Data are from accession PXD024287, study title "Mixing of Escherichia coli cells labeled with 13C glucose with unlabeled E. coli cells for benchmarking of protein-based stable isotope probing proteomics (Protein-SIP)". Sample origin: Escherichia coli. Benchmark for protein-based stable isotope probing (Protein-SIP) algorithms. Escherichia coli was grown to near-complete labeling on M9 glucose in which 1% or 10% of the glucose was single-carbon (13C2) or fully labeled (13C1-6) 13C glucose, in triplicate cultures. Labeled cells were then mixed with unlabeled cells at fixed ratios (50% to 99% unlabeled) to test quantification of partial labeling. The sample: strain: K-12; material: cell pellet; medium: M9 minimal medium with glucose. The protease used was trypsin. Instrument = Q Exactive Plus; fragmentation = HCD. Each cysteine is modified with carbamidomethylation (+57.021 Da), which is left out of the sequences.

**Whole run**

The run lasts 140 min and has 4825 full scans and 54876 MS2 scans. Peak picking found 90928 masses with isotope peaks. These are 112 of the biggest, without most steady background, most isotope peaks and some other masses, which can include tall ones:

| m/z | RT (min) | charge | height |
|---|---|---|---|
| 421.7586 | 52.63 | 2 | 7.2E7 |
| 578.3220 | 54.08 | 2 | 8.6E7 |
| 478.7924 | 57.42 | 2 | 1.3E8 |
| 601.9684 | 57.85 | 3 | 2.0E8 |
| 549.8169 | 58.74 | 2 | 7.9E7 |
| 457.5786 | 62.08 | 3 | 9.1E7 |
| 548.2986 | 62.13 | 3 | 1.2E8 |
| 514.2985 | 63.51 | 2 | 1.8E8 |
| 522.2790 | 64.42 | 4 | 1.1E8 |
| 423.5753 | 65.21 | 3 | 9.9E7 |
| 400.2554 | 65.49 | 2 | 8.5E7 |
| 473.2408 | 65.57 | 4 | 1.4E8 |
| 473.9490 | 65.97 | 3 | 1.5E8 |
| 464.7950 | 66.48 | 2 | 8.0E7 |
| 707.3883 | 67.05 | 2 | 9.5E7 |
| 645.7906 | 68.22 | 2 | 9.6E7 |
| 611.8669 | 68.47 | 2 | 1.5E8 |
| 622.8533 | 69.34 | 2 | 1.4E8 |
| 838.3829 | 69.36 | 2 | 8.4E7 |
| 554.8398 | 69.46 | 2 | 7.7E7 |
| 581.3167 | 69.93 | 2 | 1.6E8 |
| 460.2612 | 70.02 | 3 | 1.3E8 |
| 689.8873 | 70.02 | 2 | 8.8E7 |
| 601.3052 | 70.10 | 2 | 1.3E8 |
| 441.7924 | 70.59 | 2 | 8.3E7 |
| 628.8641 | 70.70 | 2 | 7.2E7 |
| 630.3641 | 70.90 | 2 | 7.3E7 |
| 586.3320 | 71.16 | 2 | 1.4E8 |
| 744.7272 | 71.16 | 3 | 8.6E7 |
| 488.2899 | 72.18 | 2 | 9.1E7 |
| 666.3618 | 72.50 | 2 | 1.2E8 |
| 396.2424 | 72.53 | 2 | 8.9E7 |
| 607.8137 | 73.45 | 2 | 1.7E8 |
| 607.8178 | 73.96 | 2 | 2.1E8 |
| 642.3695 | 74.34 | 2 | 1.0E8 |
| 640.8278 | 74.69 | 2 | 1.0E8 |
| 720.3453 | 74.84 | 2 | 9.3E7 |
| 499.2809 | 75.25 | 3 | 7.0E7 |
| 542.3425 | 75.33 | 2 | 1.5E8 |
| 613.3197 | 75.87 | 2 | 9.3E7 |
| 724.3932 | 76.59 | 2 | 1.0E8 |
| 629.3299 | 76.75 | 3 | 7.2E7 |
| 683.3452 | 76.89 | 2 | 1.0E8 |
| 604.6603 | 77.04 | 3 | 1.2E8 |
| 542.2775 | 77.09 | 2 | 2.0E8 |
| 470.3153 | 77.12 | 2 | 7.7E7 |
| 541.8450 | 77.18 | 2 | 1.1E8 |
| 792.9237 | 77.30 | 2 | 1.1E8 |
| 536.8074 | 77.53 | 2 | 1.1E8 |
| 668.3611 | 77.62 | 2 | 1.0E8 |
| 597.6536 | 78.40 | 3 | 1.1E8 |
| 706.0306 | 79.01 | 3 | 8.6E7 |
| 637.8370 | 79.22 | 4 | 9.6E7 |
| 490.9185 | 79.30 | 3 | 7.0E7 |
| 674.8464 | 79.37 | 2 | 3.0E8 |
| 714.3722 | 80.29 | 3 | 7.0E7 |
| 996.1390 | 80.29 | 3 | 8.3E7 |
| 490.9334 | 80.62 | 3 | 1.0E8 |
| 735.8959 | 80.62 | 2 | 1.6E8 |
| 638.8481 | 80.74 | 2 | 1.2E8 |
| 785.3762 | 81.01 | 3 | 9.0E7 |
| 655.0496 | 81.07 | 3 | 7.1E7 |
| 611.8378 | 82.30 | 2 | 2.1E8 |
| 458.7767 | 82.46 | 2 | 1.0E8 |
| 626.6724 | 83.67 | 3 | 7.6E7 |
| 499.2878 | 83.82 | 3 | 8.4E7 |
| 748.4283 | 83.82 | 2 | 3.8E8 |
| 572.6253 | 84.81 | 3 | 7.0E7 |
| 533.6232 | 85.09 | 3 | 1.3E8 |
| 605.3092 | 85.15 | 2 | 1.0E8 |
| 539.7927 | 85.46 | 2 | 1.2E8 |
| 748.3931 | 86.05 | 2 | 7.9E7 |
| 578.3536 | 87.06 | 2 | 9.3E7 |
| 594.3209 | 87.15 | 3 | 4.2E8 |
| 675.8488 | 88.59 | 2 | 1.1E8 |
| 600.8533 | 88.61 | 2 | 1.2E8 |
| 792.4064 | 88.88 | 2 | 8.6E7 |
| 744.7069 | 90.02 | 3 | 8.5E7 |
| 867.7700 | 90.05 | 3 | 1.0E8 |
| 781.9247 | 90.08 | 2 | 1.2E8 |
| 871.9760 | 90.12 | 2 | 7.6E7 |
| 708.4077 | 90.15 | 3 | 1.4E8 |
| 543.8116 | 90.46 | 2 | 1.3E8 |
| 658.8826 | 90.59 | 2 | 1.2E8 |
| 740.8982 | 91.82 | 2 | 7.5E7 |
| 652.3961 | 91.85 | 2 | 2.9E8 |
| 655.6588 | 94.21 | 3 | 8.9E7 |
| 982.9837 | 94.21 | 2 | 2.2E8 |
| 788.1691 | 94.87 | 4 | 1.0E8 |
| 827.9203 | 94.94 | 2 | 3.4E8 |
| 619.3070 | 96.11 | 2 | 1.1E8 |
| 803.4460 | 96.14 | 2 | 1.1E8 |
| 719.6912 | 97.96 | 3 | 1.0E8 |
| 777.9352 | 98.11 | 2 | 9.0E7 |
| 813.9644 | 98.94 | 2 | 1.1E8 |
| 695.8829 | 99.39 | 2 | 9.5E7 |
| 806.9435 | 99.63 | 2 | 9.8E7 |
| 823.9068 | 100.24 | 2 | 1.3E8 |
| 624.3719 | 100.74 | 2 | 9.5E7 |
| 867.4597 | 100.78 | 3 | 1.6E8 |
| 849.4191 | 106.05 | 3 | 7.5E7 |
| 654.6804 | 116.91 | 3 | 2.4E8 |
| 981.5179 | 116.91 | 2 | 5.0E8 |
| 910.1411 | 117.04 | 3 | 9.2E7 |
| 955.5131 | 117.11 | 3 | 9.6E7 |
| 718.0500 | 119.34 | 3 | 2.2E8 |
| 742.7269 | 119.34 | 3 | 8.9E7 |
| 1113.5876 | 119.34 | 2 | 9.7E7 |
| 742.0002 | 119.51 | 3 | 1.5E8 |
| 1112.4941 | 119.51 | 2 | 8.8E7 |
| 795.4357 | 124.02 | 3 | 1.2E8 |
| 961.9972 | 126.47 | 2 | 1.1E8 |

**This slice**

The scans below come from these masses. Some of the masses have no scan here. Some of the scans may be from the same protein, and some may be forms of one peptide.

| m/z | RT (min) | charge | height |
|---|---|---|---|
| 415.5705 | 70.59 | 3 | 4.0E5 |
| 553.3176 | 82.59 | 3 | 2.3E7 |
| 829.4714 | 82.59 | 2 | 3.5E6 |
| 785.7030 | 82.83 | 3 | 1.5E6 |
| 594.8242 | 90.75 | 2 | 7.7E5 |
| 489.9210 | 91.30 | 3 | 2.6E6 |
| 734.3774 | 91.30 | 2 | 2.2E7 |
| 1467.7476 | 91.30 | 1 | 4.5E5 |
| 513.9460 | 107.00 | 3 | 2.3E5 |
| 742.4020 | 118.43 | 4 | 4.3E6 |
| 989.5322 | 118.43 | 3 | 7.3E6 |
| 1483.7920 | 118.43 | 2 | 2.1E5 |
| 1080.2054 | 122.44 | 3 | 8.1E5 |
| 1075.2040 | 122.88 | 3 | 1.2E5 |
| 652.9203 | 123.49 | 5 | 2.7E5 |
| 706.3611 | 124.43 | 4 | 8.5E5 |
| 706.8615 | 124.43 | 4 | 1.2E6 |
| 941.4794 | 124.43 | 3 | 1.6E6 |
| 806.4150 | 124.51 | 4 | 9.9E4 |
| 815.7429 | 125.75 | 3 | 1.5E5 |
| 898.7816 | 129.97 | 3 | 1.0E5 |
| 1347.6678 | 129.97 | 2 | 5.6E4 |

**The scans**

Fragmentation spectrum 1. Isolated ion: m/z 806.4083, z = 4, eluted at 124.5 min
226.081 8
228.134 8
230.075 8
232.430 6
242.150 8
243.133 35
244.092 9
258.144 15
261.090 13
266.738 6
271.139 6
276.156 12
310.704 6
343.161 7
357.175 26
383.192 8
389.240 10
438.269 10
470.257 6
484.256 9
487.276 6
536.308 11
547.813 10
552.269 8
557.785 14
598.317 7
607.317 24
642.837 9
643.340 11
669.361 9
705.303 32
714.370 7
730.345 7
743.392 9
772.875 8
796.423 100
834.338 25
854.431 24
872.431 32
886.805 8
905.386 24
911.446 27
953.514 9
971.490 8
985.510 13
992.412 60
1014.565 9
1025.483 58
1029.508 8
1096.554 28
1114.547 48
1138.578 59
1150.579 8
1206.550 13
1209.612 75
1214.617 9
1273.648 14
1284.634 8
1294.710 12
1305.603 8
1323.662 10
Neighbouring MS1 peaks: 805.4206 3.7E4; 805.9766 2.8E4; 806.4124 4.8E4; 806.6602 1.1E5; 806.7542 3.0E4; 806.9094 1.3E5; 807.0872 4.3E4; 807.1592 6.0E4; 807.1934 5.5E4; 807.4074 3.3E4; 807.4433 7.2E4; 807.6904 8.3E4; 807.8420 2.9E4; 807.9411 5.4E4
Leading candidate: ELGTKDDLLEVAMELENIALNDPYFIEK (0.99)
From: Citrate synthase (gltA, P0ABH7)
Peaks accounted for:
226.081 8 internal-EN-H2O
228.134 8 internal-NI
230.075 8 internal-ND
232.430 6 unknown
242.150 8 unknown
243.133 35 b2
244.092 9 internal-EN
258.144 15 y2-H2O
261.090 13 internal-ME
266.738 6 unknown
271.139 6 unknown
276.156 12 y2
310.704 6 unknown
343.161 7 internal-LND
357.175 26 internal-LEN
383.192 8 b4-H2O
389.240 10 y3
438.269 10 unknown
470.257 6 internal-LENI
484.256 9 b9-H2O^2
487.276 6 unknown
536.308 11 y4
547.813 10 unknown
552.269 8 unknown
557.785 14 b10^2
598.317 7 b11-H2O^2
607.317 24 b11^2
642.837 9 b12^2
643.340 11 b12^2 iso1
669.361 9 unknown
705.303 32 unknown
714.370 7 unknown
730.345 7 unknown
743.392 9 unknown
772.875 8 b14^2
796.423 100 y6
834.338 25 unknown
854.431 24 b8-H2O
872.431 32 b8
886.805 8 unknown
905.386 24 unknown
911.446 27 y7
953.514 9 unknown
971.490 8 unknown
985.510 13 b9
992.412 60 unknown
1014.565 9 unknown
1025.483 58 y8
1029.508 8 unknown
1096.554 28 b10-H2O
1114.547 48 b10
1138.578 59 y9
1150.579 8 unknown
1206.550 13 unknown
1209.612 75 y10
1214.617 9 unknown
1273.648 14 unknown
1284.634 8 unknown
1294.710 12 unknown
1305.603 8 unknown
1323.662 10 unknown

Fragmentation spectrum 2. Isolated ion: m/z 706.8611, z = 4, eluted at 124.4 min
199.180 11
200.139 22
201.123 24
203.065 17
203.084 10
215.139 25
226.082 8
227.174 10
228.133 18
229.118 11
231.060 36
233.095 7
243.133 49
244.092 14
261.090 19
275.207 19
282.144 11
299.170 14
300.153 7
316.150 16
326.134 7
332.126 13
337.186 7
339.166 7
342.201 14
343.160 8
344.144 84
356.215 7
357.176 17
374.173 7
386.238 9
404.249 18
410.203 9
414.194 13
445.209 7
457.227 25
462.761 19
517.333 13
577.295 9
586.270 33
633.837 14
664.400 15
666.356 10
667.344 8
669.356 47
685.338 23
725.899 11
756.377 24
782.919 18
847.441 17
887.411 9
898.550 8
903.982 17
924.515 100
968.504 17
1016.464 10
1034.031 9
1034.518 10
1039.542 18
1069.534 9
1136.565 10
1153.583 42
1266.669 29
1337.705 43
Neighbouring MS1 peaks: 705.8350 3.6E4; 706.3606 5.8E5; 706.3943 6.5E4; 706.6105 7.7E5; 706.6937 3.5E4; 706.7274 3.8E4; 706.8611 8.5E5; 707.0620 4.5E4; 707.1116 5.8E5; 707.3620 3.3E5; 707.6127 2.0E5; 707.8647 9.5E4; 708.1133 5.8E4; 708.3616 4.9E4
Leading candidate: DDLLEVAMELENIALNDPYFIEKK as its M+2 isotope (0.99)
From: Citrate synthase (gltA, P0ABH7)
Peaks accounted for:
199.180 11 internal-LL-CO
200.139 22 internal-NI-CO
201.123 24 internal-DL-CO
203.065 17 a2
203.084 10 internal-AM
215.139 25 internal-LE-CO
226.082 8 internal-EN-H2O
227.174 10 internal-LL
228.133 18 internal-NI
229.118 11 internal-DL
231.060 36 b2
233.095 7 internal-ME-CO
243.133 49 internal-LE
244.092 14 internal-EN
261.090 19 internal-ME
275.207 19 y2
282.144 11 internal-EVA-H2O
299.170 14 internal-NIA
300.153 7 internal-EVA
316.150 16 a3
326.134 7 b3-H2O
332.126 13 internal-AME
337.186 7 unknown
339.166 7 internal-LEN-H2O
342.201 14 internal-DLL
343.160 8 internal-LND
344.144 84 b3
356.215 7 internal-LLE
357.176 17 internal-LEN
374.173 7 internal-MEL
386.238 9 y3-H2O
404.249 18 y3
410.203 9 unknown
414.194 13 internal-ALND
445.209 7 internal-AMEL
457.227 25 b4
462.761 19 y7^2
517.333 13 y4
577.295 9 y9^2
586.270 33 b5
633.837 14 y10^2
664.400 15 y5
666.356 10 unknown
667.344 8 unknown
669.356 47 y11^2
685.338 23 b6
725.899 11 y12^2
756.377 24 b7
782.919 18 y13^2
847.441 17 y14^2
887.411 9 b8
898.550 8 unknown
903.982 17 y15^2
924.515 100 y7
968.504 17 y16^2
1016.464 10 b9
1034.031 9 y17^2
1034.518 10 unknown
1039.542 18 y8
1069.534 9 y18^2
1136.565 10 y9-NH3
1153.583 42 y9
1266.669 29 y10
1337.705 43 y11

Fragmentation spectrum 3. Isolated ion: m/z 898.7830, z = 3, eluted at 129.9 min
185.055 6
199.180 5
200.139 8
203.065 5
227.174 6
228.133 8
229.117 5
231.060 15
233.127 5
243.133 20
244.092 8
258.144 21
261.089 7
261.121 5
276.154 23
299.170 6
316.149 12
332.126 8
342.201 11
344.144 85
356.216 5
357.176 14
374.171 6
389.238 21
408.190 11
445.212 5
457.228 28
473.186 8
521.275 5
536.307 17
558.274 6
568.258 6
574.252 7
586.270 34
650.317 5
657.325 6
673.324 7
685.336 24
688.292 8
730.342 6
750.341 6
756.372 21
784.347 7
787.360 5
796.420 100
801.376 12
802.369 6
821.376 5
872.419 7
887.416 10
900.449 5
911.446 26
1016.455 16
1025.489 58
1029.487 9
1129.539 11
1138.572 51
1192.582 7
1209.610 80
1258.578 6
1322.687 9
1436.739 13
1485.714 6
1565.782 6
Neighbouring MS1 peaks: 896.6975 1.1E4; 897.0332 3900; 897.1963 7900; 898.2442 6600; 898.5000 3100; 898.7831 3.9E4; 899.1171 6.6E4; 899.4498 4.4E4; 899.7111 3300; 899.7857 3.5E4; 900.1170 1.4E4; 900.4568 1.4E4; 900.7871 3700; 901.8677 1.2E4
Against scan 1, the neutral mass is about 528.28 Da lighter. Shared peaks include that scan's y2, y3, y4, y6, y7, y8, y9 and y10. Shifted by that mass: scan 1's b9 to 457.228 (b4 here), b10 to 586.270 (b5 here).
Leading candidate: DDLLEVAMELENIALNDPYFIEK (0.99)
From: Citrate synthase (gltA, P0ABH7)
Peaks accounted for:
185.055 6 unknown
199.180 5 internal-LL-CO
200.139 8 internal-NI-CO
203.065 5 a2
227.174 6 internal-LL
228.133 8 internal-NI
229.117 5 internal-DL
231.060 15 b2
233.127 5 internal-PY-CO
243.133 20 internal-LE
244.092 8 internal-EN
258.144 21 y2-H2O
261.089 7 internal-ME
261.121 5 internal-PY
276.154 23 y2
299.170 6 internal-NIA
316.149 12 a3
332.126 8 internal-AME
342.201 11 internal-DLL
344.144 85 b3
356.216 5 internal-LLE
357.176 14 internal-LEN
374.171 6 internal-MEL
389.238 21 y3
408.190 11 internal-PYF
445.212 5 internal-AMEL
457.228 28 b4
473.186 8 unknown
521.275 5 internal-PYFI
536.307 17 y4
558.274 6 a5
568.258 6 b5-H2O
574.252 7 unknown
586.270 34 b5
650.317 5 internal-PYFIE
657.325 6 unknown
673.324 7 unknown
685.336 24 b6
688.292 8 unknown
730.342 6 unknown
750.341 6 unknown
756.372 21 b7
784.347 7 unknown
787.360 5 unknown
796.420 100 y6
801.376 12 unknown
802.369 6 unknown
821.376 5 unknown
872.419 7 unknown
887.416 10 b8
900.449 5 unknown
911.446 26 y7
1016.455 16 b9
1025.489 58 y8
1029.487 9 unknown
1129.539 11 b10
1138.572 51 y9
1192.582 7 y10-NH3
1209.610 80 y10
1258.578 6 b11
1322.687 9 y11
1436.739 13 y12
1485.714 6 b13
1565.782 6 y13

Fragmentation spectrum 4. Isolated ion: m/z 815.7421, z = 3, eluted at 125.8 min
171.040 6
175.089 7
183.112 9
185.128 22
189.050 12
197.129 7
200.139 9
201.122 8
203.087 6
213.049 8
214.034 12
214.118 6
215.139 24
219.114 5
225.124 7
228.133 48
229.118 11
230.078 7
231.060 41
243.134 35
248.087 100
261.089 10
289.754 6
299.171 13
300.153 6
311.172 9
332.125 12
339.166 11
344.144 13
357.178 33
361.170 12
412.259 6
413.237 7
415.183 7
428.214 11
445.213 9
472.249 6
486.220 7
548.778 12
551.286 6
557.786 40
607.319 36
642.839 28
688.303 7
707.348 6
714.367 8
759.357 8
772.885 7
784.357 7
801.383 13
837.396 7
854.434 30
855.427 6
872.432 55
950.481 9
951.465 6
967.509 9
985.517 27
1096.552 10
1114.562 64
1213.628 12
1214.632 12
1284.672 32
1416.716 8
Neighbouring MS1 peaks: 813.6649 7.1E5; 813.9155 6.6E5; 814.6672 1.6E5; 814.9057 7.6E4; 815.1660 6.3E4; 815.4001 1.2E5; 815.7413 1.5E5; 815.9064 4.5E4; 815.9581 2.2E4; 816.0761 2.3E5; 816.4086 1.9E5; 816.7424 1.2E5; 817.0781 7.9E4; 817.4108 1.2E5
Against scan 1, the neutral mass is about 777.40 Da lighter. The peaks in common include scan 1's b2, b8, b9, b10, b10^2, b11^2, b12^2 and b14^2. Moved by the same mass: that scan's y8 to 248.087 (y2 here), y9 to 361.170 (y3 here).
Leading candidate: ELGTKDDLLEVAMELENIALND (0.99)
From: Citrate synthase (gltA, P0ABH7)
Peaks accounted for:
171.040 6 unknown
175.089 7 unknown
183.112 9 unknown
185.128 22 internal-IA
189.050 12 unknown
197.129 7 unknown
200.139 9 internal-NI-CO
201.122 8 internal-DL-CO
203.087 6 unknown
213.049 8 unknown
214.034 12 unknown
214.118 6 unknown
215.139 24 a2
219.114 5 unknown
225.124 7 b2-H2O
228.133 48 internal-NI
229.118 11 internal-DL
230.078 7 y2-H2O
231.060 41 y2-NH3
243.134 35 b2
248.087 100 y2
261.089 10 internal-ME
289.754 6 unknown
299.171 13 internal-NIA
300.153 6 b3
311.172 9 unknown
332.125 12 internal-AME
339.166 11 internal-LEN-H2O
344.144 13 y3-NH3
357.178 33 internal-LEN
361.170 12 y3
412.259 6 unknown
413.237 7 internal-LEVA
415.183 7 y4-NH3
428.214 11 b8-NH3^2
445.213 9 internal-AMEL
472.249 6 unknown
486.220 7 internal-ELEN
548.778 12 b10-H2O^2
551.286 6 unknown
557.786 40 b10^2
607.319 36 b11^2
642.839 28 b12^2
688.303 7 unknown
707.348 6 unknown
714.367 8 unknown
759.357 8 b7
772.885 7 b14^2
784.357 7 unknown
801.383 13 unknown
837.396 7 unknown
854.434 30 b8-H2O
855.427 6 unknown
872.432 55 b8
950.481 9 unknown
951.465 6 unknown
967.509 9 b9-H2O
985.517 27 b9
1096.552 10 b10-H2O
1114.562 64 b10
1213.628 12 b11
1214.632 12 b11 iso1
1284.672 32 b12
1416.716 8 unknown

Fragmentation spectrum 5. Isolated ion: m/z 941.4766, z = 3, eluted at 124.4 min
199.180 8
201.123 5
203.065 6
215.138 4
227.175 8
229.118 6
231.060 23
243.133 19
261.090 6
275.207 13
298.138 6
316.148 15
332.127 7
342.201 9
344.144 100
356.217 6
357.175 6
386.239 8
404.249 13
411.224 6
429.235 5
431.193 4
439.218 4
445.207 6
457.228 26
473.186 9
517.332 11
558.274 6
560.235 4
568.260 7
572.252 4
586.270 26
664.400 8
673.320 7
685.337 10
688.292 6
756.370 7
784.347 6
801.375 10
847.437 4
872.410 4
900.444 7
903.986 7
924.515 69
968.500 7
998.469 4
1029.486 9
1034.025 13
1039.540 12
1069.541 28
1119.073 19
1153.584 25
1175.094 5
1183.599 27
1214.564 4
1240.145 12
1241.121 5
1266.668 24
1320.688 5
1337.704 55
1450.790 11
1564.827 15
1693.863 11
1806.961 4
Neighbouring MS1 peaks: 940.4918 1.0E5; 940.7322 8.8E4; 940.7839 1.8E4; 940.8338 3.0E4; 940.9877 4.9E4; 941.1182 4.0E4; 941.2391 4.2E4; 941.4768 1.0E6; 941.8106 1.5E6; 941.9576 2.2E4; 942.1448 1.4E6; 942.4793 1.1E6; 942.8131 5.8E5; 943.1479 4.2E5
Compared with scan 3, this peptide measures about 128.08 Da heavier. The peaks in common include scan 3's b2, b3, b4, b5, b6 and b7. Moved by the same mass: scan 3's y4 to 664.400 (y5 here), y6 to 924.515 (y7 here), y7 to 1039.540 (y8 here), y8 to 1153.584 (y9 here), y9 to 1266.668 (y10 here).
Leading candidate: DDLLEVAMELENIALNDPYFIEKK (0.99)
From: Citrate synthase (gltA, P0ABH7)
Peaks accounted for:
199.180 8 internal-LL-CO
201.123 5 internal-DL-CO
203.065 6 a2
215.138 4 internal-LE-CO
227.175 8 internal-LL
229.118 6 internal-DL
231.060 23 b2
243.133 19 internal-LE
261.090 6 internal-ME
275.207 13 y2
298.138 6 unknown
316.148 15 a3
332.127 7 internal-AME
342.201 9 internal-DLL
344.144 100 b3
356.217 6 internal-LLE
357.175 6 internal-LEN
386.239 8 y3-H2O
404.249 13 y3
411.224 6 unknown
429.235 5 a4
431.193 4 internal-EVAM
439.218 4 b4-H2O
445.207 6 internal-AMEL
457.228 26 b4
473.186 9 unknown
517.332 11 y4
558.274 6 a5
560.235 4 unknown
568.260 7 b5-H2O
572.252 4 unknown
586.270 26 b5
664.400 8 y5
673.320 7 unknown
685.337 10 b6
688.292 6 unknown
756.370 7 b7
784.347 6 unknown
801.375 10 unknown
847.437 4 y14^2
872.410 4 unknown
900.444 7 unknown
903.986 7 y15^2
924.515 69 y7
968.500 7 y16^2
998.469 4 unknown
1029.486 9 unknown
1034.025 13 y17^2
1039.540 12 y8
1069.541 28 y18^2
1119.073 19 y19^2
1153.584 25 y9
1175.094 5 unknown
1183.599 27 y20^2
1214.564 4 unknown
1240.145 12 y21^2
1241.121 5 unknown
1266.668 24 y10
1320.688 5 y11-NH3
1337.704 55 y11
1450.790 11 y12
1564.827 15 y13
1693.863 11 y14
1806.961 4 y15

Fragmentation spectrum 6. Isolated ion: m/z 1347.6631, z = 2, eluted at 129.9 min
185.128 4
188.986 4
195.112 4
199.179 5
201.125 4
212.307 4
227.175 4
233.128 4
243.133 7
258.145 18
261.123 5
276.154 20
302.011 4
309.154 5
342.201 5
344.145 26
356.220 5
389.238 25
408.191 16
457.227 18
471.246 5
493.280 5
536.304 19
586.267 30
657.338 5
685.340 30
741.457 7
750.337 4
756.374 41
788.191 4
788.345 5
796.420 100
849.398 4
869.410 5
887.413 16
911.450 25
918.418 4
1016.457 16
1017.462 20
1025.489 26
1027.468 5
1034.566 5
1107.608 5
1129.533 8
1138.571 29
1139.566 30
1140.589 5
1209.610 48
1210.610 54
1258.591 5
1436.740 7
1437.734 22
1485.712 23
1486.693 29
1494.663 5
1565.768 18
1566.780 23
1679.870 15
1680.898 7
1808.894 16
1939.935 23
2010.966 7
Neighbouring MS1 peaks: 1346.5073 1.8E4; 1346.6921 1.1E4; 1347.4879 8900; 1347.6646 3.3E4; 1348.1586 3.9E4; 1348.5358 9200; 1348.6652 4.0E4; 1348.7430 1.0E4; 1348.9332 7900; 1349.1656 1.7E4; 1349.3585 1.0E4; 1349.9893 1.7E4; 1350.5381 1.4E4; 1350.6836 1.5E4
The same neutral mass as scan 3, in a different charge state and at about the same time. The peaks in common include that scan's y4, y6, y7, y8, y9, y10, y12 and y13.
Leading candidate: DDLLEVAMELENIALNDPYFIEK (0.99)
From: Citrate synthase (gltA, P0ABH7)
Peaks accounted for:
185.128 4 internal-IA
188.986 4 unknown
195.112 4 unknown
199.179 5 internal-LL-CO
201.125 4 unknown
212.307 4 unknown
227.175 4 internal-LL
233.128 4 internal-PY-CO
243.133 7 internal-LE
258.145 18 y2-H2O
261.123 5 internal-PY
276.154 20 y2
302.011 4 unknown
309.154 5 unknown
342.201 5 internal-DLL
344.145 26 b3
356.220 5 unknown
389.238 25 y3
408.191 16 internal-PYF
457.227 18 b4
471.246 5 internal-DLLE
493.280 5 unknown
536.304 19 y4
586.267 30 b5
657.338 5 a6
685.340 30 b6
741.457 7 unknown
750.337 4 unknown
756.374 41 b7
788.191 4 unknown
788.345 5 unknown
796.420 100 y6
849.398 4 unknown
869.410 5 b8-H2O
887.413 16 b8
911.450 25 y7
918.418 4 unknown
1016.457 16 b9
1017.462 20 b9 iso1
1025.489 26 y8
1027.468 5 unknown
1034.566 5 unknown
1107.608 5 unknown
1129.533 8 b10
1138.571 29 y9
1139.566 30 y9 iso1
1140.589 5 unknown
1209.610 48 y10
1210.610 54 y10 iso1
1258.591 5 b11
1436.740 7 y12
1437.734 22 unknown
1485.712 23 b13
1486.693 29 unknown
1494.663 5 unknown
1565.768 18 y13
1566.780 23 y13 iso1
1679.870 15 unknown
1680.898 7 unknown
1808.894 16 unknown
1939.935 23 unknown
2010.966 7 unknown

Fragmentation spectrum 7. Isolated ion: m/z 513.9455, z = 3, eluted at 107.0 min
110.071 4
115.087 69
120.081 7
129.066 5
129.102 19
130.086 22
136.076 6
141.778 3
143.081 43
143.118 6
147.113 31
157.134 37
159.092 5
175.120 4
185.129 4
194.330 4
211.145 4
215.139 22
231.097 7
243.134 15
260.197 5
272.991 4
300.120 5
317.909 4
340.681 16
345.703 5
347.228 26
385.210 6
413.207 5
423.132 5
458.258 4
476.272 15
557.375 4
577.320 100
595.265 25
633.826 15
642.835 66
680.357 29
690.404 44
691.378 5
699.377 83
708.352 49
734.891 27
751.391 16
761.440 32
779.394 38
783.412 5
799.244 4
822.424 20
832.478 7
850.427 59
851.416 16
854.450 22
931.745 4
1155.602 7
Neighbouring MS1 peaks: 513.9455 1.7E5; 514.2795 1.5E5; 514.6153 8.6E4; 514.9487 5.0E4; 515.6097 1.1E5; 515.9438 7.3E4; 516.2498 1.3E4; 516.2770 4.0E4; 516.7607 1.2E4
Leading candidate: not identified

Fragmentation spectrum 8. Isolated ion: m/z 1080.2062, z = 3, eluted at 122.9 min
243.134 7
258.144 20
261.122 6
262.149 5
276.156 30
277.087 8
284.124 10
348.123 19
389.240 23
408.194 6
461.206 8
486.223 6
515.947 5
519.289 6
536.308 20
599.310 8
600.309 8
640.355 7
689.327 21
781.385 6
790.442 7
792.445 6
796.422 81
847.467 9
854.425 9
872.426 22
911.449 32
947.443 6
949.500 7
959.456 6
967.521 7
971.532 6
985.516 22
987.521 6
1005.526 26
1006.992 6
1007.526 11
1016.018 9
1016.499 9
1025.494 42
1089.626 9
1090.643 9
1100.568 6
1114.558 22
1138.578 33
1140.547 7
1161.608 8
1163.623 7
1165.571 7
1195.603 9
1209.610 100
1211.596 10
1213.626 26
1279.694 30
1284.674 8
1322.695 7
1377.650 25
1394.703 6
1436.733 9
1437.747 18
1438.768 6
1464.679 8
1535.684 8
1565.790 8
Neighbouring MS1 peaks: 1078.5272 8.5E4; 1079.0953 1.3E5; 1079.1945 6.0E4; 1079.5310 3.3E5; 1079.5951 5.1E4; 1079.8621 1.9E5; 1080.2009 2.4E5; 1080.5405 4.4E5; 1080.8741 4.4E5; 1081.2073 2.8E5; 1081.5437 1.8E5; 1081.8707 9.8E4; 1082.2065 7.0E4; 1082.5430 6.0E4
Compared with scan 1, this peptide measures about 15.99 Da heavier. Shared peaks include that scan's y2, y3, y4, y6, y7, y8, y9 and y10.
Leading candidate: ELGTKDDLLEVAM(ox)ELENIALNDPYFIEK (0.99)
From: Citrate synthase (gltA, P0ABH7)
Peaks accounted for:
243.134 7 b2
258.144 20 y2-H2O
261.122 6 internal-PY
262.149 5 unknown
276.156 30 y2
277.087 8 internal-M(ox)E
284.124 10 unknown
348.123 19 internal-AM(ox)E
389.240 23 y3
408.194 6 internal-PYF
461.206 8 internal-AM(ox)EL
486.223 6 unknown
515.947 5 unknown
519.289 6 unknown
536.308 20 y4
599.310 8 unknown
600.309 8 unknown
640.355 7 unknown
689.327 21 unknown
781.385 6 unknown
790.442 7 unknown
792.445 6 unknown
796.422 81 y6
847.467 9 unknown
854.425 9 b8-H2O
872.426 22 b8
911.449 32 y7
947.443 6 unknown
949.500 7 unknown
959.456 6 unknown
967.521 7 b9-H2O
971.532 6 unknown
985.516 22 b9
987.521 6 unknown
1005.526 26 unknown
1006.992 6 b18-NH3^2
1007.526 11 unknown
1016.018 9 unknown
1016.499 9 unknown
1025.494 42 y8
1089.626 9 unknown
1090.643 9 unknown
1100.568 6 unknown
1114.558 22 b10
1138.578 33 y9
1140.547 7 unknown
1161.608 8 unknown
1163.623 7 unknown
1165.571 7 unknown
1195.603 9 b11-H2O
1209.610 100 y10
1211.596 10 unknown
1213.626 26 b11
1279.694 30 unknown
1284.674 8 b12
1322.695 7 y11
1377.650 25 unknown
1394.703 6 unknown
1436.733 9 y12
1437.747 18 unknown
1438.768 6 unknown
1464.679 8 unknown
1535.684 8 unknown
1565.790 8 y13

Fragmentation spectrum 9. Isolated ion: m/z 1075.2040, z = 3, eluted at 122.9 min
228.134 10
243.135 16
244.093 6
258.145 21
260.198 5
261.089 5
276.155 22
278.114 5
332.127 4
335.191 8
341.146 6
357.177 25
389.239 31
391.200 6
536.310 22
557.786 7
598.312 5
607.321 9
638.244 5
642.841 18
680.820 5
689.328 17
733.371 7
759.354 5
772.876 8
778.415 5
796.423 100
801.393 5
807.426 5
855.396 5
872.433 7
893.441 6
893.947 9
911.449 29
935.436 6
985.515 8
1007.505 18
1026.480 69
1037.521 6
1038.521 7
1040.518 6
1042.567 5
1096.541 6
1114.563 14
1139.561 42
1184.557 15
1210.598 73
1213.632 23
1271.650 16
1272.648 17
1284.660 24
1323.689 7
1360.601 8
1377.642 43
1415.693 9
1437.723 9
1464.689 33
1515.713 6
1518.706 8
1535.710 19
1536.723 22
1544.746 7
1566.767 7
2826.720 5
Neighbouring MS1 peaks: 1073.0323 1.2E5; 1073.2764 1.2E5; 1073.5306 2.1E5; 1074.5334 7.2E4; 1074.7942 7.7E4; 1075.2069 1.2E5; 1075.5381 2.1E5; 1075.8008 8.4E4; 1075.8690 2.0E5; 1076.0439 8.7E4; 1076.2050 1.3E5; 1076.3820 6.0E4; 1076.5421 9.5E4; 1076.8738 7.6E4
Against scan 1, this peptide measures about 0.99 Da heavier. Shared peaks include that scan's b11^2, b12^2, b14^2, y2, y3, y4, y6 and y7. Shifted by that mass: scan 1's y8 to 1026.480, y9 to 1139.561, y10 to 1210.598.
Leading candidate: ELGTKDDLLEVAMELENIALN(deam)DPYFIEK (0.99)
From: Citrate synthase (gltA, P0ABH7)
Peaks accounted for:
228.134 10 internal-NI
243.135 16 b2
244.093 6 internal-EN
258.145 21 y2-H2O
260.198 5 unknown
261.089 5 internal-ME
276.155 22 y2
278.114 5 unknown
332.127 4 internal-AME
335.191 8 unknown
341.146 6 unknown
357.177 25 internal-LEN
389.239 31 y3
391.200 6 unknown
536.310 22 y4
557.786 7 b10^2
598.312 5 b11-H2O^2
607.321 9 b11^2
638.244 5 unknown
642.841 18 b12^2
680.820 5 unknown
689.328 17 unknown
733.371 7 unknown
759.354 5 b7
772.876 8 b14^2
778.415 5 y6-H2O
796.423 100 y6
801.393 5 unknown
807.426 5 unknown
855.396 5 b8-NH3
872.433 7 b8
893.441 6 y7-H2O
893.947 9 b16^2
911.449 29 y7
935.436 6 unknown
985.515 8 b9
1007.505 18 b18^2
1026.480 69 y8
1037.521 6 unknown
1038.521 7 unknown
1040.518 6 unknown
1042.567 5 unknown
1096.541 6 b10-H2O
1114.563 14 b10
1139.561 42 y9
1184.557 15 unknown
1210.598 73 y10
1213.632 23 b11
1271.650 16 unknown
1272.648 17 unknown
1284.660 24 b12
1323.689 7 y11
1360.601 8 unknown
1377.642 43 unknown
1415.693 9 b13
1437.723 9 y12
1464.689 33 unknown
1515.713 6 unknown
1518.706 8 unknown
1535.710 19 unknown
1536.723 22 unknown
1544.746 7 b14
1566.767 7 y13
2826.720 5 unknown

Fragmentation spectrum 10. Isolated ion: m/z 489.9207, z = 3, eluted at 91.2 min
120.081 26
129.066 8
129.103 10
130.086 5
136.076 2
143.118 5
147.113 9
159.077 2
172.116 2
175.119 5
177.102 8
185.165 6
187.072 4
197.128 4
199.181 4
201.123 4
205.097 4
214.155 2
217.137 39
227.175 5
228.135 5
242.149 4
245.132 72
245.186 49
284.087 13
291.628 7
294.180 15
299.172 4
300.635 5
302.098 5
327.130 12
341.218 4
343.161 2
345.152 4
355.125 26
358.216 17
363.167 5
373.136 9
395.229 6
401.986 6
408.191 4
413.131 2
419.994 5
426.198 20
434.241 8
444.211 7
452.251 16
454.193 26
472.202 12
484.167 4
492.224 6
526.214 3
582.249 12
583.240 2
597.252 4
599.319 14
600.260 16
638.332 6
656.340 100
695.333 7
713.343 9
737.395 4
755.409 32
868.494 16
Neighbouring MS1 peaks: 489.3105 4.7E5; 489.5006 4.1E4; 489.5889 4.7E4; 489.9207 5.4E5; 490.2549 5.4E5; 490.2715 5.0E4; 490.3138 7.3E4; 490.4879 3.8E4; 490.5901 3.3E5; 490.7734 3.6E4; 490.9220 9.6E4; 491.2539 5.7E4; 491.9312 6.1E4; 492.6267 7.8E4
Leading candidate: EGDAVQLVGFGTFK (0.99)
From: DNA-binding protein HU-alpha (hupA, P0ACF2)
Peaks accounted for:
120.081 26 immonium F
129.066 8 unknown
129.103 10 y1-H2O
130.086 5 y1-NH3
136.076 2 unknown
143.118 5 unknown
147.113 9 y1
159.077 2 a2
172.116 2 unknown
175.119 5 unknown
177.102 8 internal-GF-CO
185.165 6 unknown
187.072 4 b2
197.128 4 unknown
199.181 4 unknown
201.123 4 unknown
205.097 4 internal-GF
214.155 2 internal-QL-CO
217.137 39 unknown
227.175 5 unknown
228.135 5 internal-VQ
242.149 4 internal-QL
245.132 72 unknown
245.186 49 unknown
284.087 13 b3-H2O
291.628 7 unknown
294.180 15 y2
299.172 4 internal-AVQ
300.635 5 unknown
302.098 5 b3
327.130 12 unknown
341.218 4 internal-VQL
343.161 2 internal-GDAV
345.152 4 unknown
355.125 26 b4-H2O
358.216 17 unknown
363.167 5 internal-GFGT
373.136 9 b4
395.229 6 y3
401.986 6 unknown
408.191 4 unknown
413.131 2 unknown
419.994 5 unknown
426.198 20 unknown
434.241 8 y4-H2O
444.211 7 a5
452.251 16 y4
454.193 26 b5-H2O
472.202 12 b5
484.167 4 unknown
492.224 6 unknown
526.214 3 unknown
582.249 12 b6-H2O
583.240 2 b6-NH3
597.252 4 unknown
599.319 14 y5
600.260 16 b6
638.332 6 y6-H2O
656.340 100 y6
695.333 7 b7-H2O
713.343 9 b7
737.395 4 y7-H2O
755.409 32 y7
868.494 16 y8

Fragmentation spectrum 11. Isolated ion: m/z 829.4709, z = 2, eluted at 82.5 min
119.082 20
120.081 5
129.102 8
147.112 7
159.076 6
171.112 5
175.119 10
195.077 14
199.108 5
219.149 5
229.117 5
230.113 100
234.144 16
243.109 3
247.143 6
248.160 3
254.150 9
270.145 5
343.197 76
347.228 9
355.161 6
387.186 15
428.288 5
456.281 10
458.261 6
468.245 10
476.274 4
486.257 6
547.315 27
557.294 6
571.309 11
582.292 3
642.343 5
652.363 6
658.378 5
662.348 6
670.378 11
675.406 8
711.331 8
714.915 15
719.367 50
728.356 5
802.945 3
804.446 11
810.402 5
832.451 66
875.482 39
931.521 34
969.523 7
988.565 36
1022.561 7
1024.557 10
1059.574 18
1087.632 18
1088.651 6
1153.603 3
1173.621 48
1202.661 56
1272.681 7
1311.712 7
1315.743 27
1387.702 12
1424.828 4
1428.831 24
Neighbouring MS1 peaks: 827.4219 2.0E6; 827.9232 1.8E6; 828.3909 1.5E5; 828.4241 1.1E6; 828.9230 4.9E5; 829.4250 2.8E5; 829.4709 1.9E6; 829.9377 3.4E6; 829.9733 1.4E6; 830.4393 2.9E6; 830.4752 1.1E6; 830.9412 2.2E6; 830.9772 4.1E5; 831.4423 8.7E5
Leading candidate: TQLIDVIAEKAELSK (0.99)
From: DNA-binding protein HU-alpha (hupA, P0ACF2)
Peaks accounted for:
119.082 20 unknown
120.081 5 unknown
129.102 8 y1-H2O
147.112 7 y1
159.076 6 unknown
171.112 5 unknown
175.119 10 unknown
195.077 14 unknown
199.108 5 unknown
219.149 5 unknown
229.117 5 internal-ID
230.113 100 b2
234.144 16 y2
243.109 3 unknown
247.143 6 unknown
248.160 3 unknown
254.150 9 unknown
270.145 5 unknown
343.197 76 b3
347.228 9 y3
355.161 6 unknown
387.186 15 unknown
428.288 5 a4
456.281 10 b4
458.261 6 y4-H2O
468.245 10 unknown
476.274 4 y4
486.257 6 unknown
547.315 27 unknown
557.294 6 unknown
571.309 11 b5
582.292 3 unknown
642.343 5 unknown
652.363 6 b6-H2O
658.378 5 y12^2
662.348 6 unknown
670.378 11 b6
675.406 8 y6
711.331 8 unknown
714.915 15 y13^2
719.367 50 unknown
728.356 5 unknown
802.945 3 unknown
804.446 11 y7
810.402 5 unknown
832.451 66 unknown
875.482 39 y8
931.521 34 unknown
969.523 7 unknown
988.565 36 y9
1022.561 7 unknown
1024.557 10 unknown
1059.574 18 unknown
1087.632 18 y10
1088.651 6 unknown
1153.603 3 unknown
1173.621 48 unknown
1202.661 56 y11
1272.681 7 unknown
1311.712 7 b12
1315.743 27 y12
1387.702 12 unknown
1424.828 4 unknown
1428.831 24 y13
Likely co-fragmented peptide: GTLDVNQVIGDTTAVR, charge 2, m/z 829.94; its peaks: b2 159.076, y1 175.119, b4 387.186, b5 486.257, y5 547.315, y6 662.348, y7 719.367, b7 728.356, y8 832.451, y9 931.521, y10 1059.574, y11 1173.621, y12 1272.681

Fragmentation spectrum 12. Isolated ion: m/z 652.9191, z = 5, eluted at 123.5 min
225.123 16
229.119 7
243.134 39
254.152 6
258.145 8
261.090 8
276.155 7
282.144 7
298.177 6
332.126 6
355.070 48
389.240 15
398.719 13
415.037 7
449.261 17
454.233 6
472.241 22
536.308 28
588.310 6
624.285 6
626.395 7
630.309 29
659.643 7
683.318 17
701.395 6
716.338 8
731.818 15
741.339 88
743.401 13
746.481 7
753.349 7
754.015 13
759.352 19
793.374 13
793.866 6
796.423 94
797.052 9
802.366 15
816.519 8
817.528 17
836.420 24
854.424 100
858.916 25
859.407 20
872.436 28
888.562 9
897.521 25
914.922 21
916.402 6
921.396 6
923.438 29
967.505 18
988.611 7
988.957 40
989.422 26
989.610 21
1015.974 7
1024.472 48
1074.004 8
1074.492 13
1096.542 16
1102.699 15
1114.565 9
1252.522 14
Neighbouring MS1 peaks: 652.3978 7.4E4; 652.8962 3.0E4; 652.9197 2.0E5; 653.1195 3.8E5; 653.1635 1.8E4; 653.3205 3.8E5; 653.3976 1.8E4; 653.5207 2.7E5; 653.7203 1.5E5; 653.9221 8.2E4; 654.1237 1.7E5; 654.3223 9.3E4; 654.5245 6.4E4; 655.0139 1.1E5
Compared with scan 1, this peptide measures about 37.96 Da heavier. Recurring here: that scan's b2, b8, b10, y2, y3, y4 and y6.
Leading candidate: ELGTKDDLLEVAMELENIALNDPYFIEK and a potassium ion in place of a proton (+37.956 Da), position not fixed by the fragments (0.90)
From: Citrate synthase (gltA, P0ABH7)
Peaks accounted for:
225.123 16 b2-H2O
229.119 7 internal-DL
243.134 39 b2
254.152 6 unknown
258.145 8 y2-H2O
261.090 8 internal-ME
276.155 7 y2
282.144 7 b3-H2O
298.177 6 unknown
332.126 6 internal-AME
355.070 48 unknown
389.240 15 y3
398.719 13 y6^2
415.037 7 unknown
449.261 17 unknown
454.233 6 unknown
472.241 22 internal-KDDL
536.308 28 y4
588.310 6 unknown
624.285 6 y10^2
626.395 7 unknown
630.309 29 unknown
659.643 7 unknown
683.318 17 unknown
701.395 6 unknown
716.338 8 unknown
731.818 15 unknown
741.339 88 b7-H2O
743.401 13 unknown
746.481 7 unknown
753.349 7 unknown
754.015 13 unknown
759.352 19 b7
793.374 13 y13-H2O^2
793.866 6 y13-NH3^2
796.423 94 y6
797.052 9 unknown
802.366 15 y13^2
816.519 8 unknown
817.528 17 unknown
836.420 24 unknown
854.424 100 b8-H2O
858.916 25 y14^2
859.407 20 unknown
872.436 28 b8
888.562 9 unknown
897.521 25 unknown
914.922 21 y15-NH3^2
916.402 6 unknown
921.396 6 unknown
923.438 29 y15^2
967.505 18 b9-H2O
988.611 7 unknown
988.957 40 y16^2
989.422 26 unknown
989.610 21 unknown
1015.974 7 unknown
1024.472 48 y17^2
1074.004 8 y18^2
1074.492 13 unknown
1096.542 16 b10-H2O
1102.699 15 unknown
1114.565 9 b10
1252.522 14 unknown

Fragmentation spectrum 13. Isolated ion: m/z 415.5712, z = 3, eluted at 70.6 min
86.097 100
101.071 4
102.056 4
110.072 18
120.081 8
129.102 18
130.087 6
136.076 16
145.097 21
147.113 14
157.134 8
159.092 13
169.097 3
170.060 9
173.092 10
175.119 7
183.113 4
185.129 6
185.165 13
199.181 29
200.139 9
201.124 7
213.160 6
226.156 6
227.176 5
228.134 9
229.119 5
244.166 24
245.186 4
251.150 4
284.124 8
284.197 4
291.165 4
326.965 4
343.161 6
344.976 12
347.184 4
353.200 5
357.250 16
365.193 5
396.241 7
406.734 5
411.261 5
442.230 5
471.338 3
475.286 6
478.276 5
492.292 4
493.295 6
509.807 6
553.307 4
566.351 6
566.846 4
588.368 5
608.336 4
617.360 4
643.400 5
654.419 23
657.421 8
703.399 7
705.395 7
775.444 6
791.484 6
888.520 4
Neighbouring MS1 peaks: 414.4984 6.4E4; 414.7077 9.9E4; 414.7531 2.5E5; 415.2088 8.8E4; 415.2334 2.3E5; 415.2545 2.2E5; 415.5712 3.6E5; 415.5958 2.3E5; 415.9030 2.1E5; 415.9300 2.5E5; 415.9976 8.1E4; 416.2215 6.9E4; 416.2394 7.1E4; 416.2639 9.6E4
Leading candidate: IAAANVPAFVSGK (0.85); or something unlisted (0.15)
From: DNA-binding protein HU-alpha (hupA, P0ACF2)
Peaks accounted for:
86.097 100 immonium L/I
101.071 4 unknown
102.056 4 unknown
110.072 18 unknown
120.081 8 immonium F
129.102 18 y1-H2O
130.087 6 y1-NH3
136.076 16 unknown
145.097 21 unknown
147.113 14 y1
157.134 8 a2
159.092 13 unknown
169.097 3 unknown
170.060 9 unknown
173.092 10 unknown
175.119 7 unknown
183.113 4 unknown
185.129 6 b2
185.165 13 unknown
199.181 29 unknown
200.139 9 unknown
201.124 7 unknown
213.160 6 unknown
226.156 6 unknown
227.176 5 unknown
228.134 9 unknown
229.119 5 unknown
244.166 24 unknown
245.186 4 unknown
251.150 4 unknown
284.124 8 unknown
284.197 4 unknown
291.165 4 y3
326.965 4 unknown
343.161 6 unknown
344.976 12 unknown
347.184 4 unknown
353.200 5 y7^2
357.250 16 unknown
365.193 5 unknown
396.241 7 unknown
406.734 5 unknown
411.261 5 unknown
442.230 5 unknown
471.338 3 unknown
475.286 6 unknown
478.276 5 unknown
492.292 4 unknown
493.295 6 unknown
509.807 6 unknown
553.307 4 unknown
566.351 6 unknown
566.846 4 unknown
588.368 5 unknown
608.336 4 y6
617.360 4 unknown
643.400 5 unknown
654.419 23 unknown
657.421 8 unknown
703.399 7 unknown
705.395 7 y7
775.444 6 unknown
791.484 6 unknown
888.520 4 unknown

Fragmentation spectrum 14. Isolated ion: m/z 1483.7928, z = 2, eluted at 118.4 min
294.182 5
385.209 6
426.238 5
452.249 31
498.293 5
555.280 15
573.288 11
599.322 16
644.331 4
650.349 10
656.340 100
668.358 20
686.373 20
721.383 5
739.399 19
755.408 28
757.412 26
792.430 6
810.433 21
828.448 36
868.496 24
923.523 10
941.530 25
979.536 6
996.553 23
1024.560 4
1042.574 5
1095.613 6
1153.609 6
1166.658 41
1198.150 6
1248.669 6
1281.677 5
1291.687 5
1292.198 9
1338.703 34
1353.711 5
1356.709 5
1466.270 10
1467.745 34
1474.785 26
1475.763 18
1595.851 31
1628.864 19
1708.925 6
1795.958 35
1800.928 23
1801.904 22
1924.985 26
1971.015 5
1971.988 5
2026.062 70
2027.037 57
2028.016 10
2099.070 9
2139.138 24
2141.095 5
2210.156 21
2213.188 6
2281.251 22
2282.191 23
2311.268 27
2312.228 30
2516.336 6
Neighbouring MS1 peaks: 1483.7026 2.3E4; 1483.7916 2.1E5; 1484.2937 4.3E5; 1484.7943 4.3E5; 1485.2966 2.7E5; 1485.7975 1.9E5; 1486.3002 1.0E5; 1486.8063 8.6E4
Relative to scan 10, this peptide measures about 1498.83 Da heavier. Shared peaks include scan 10's y2, y4, y5, y6, y7 and y8. Moved by the same mass: scan 10's b3 to 1800.928 (b18 here), b5 to 1971.015 (b20 here), b6 to 2099.070 (b21 here).
Leading candidate: AALESTLAAITESLKEGDAVQLVGFGTFK (0.99)
From: DNA-binding protein HU-alpha (hupA, P0ACF2)
Peaks accounted for:
294.182 5 y2
385.209 6 b4
426.238 5 unknown
452.249 31 y4
498.293 5 unknown
555.280 15 b6-H2O
573.288 11 b6
599.322 16 y5
644.331 4 unknown
650.349 10 unknown
656.340 100 y6
668.358 20 b7-H2O
686.373 20 b7
721.383 5 unknown
739.399 19 b8-H2O
755.408 28 y7
757.412 26 b8
792.430 6 unknown
810.433 21 b9-H2O
828.448 36 b9
868.496 24 y8
923.523 10 b10-H2O
941.530 25 b10
979.536 6 y9-NH3
996.553 23 y9
1024.560 4 b11-H2O
1042.574 5 b11
1095.613 6 y10
1153.609 6 b12-H2O
1166.658 41 y11
1198.150 6 unknown
1248.669 6 unknown
1281.677 5 y12
1291.687 5 y25^2
1292.198 9 y25^2 iso1
1338.703 34 y13
1353.711 5 b14-H2O
1356.709 5 unknown
1466.270 10 unknown
1467.745 34 y14
1474.785 26 precursor-H2O^2
1475.763 18 unknown
1595.851 31 y15
1628.864 19 b16
1708.925 6 y16
1795.958 35 y17
1800.928 23 b18
1801.904 22 unknown
1924.985 26 y18
1971.015 5 b20
1971.988 5 unknown
2026.062 70 y19
2027.037 57 unknown
2028.016 10 unknown
2099.070 9 b21
2139.138 24 y20
2141.095 5 unknown
2210.156 21 y21
2213.188 6 unknown
2281.251 22 unknown
2282.191 23 unknown
2311.268 27 b23
2312.228 30 unknown
2516.336 6 unknown

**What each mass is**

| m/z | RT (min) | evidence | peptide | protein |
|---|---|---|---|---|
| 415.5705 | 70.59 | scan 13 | IAAANVPAFVSGK | hupA |
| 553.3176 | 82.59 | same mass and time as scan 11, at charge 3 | TQLIDVIAEKAELSK | hupA |
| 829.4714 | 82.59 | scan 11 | TQLIDVIAEKAELSK | hupA |
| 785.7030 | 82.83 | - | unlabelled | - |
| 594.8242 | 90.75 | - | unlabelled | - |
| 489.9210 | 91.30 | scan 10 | EGDAVQLVGFGTFK | hupA |
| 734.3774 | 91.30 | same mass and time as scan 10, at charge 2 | EGDAVQLVGFGTFK | hupA |
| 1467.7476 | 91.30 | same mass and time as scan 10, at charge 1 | EGDAVQLVGFGTFK | hupA |
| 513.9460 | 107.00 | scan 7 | unlabelled | - |
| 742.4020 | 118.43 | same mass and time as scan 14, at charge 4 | AALESTLAAITESLKEGDAVQLVGFGTFK | hupA |
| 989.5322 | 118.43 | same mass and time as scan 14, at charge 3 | AALESTLAAITESLKEGDAVQLVGFGTFK | hupA |
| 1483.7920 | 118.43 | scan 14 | AALESTLAAITESLKEGDAVQLVGFGTFK | hupA |
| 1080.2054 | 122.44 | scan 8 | ELGTKDDLLEVAM(ox)ELENIALNDPYFIEK | gltA |
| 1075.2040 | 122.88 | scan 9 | ELGTKDDLLEVAMELENIALN(deam)DPYFIEK | gltA |
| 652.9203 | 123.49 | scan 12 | ELGTKDDLLEVAMELENIALNDPYFIEK plus a potassium ion in place of a proton (+37.956 Da), site not determined | gltA |
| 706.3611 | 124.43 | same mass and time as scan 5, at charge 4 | DDLLEVAMELENIALNDPYFIEKK | gltA |
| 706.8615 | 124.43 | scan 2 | DDLLEVAMELENIALNDPYFIEKK as its M+2 isotope | gltA |
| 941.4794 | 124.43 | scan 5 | DDLLEVAMELENIALNDPYFIEKK | gltA |
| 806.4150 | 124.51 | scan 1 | ELGTKDDLLEVAMELENIALNDPYFIEK | gltA |
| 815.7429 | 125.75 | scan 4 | ELGTKDDLLEVAMELENIALND | gltA |
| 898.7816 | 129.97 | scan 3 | DDLLEVAMELENIALNDPYFIEK | gltA |
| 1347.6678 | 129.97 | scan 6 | DDLLEVAMELENIALNDPYFIEK | gltA |

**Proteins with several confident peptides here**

- Scans 1, 2, 3, 4, 5, 6, 8, 9 and 12: 4 peptides of Citrate synthase (gltA, P0ABH7). These scans cover residues 329-357 of its 427 residues.
- Scans 10, 11, 13 and 14: 4 peptides of DNA-binding protein HU-alpha (hupA, P0ACF2). These scans cover residues 4-18, 23-51 and 71-83 of its 90 residues.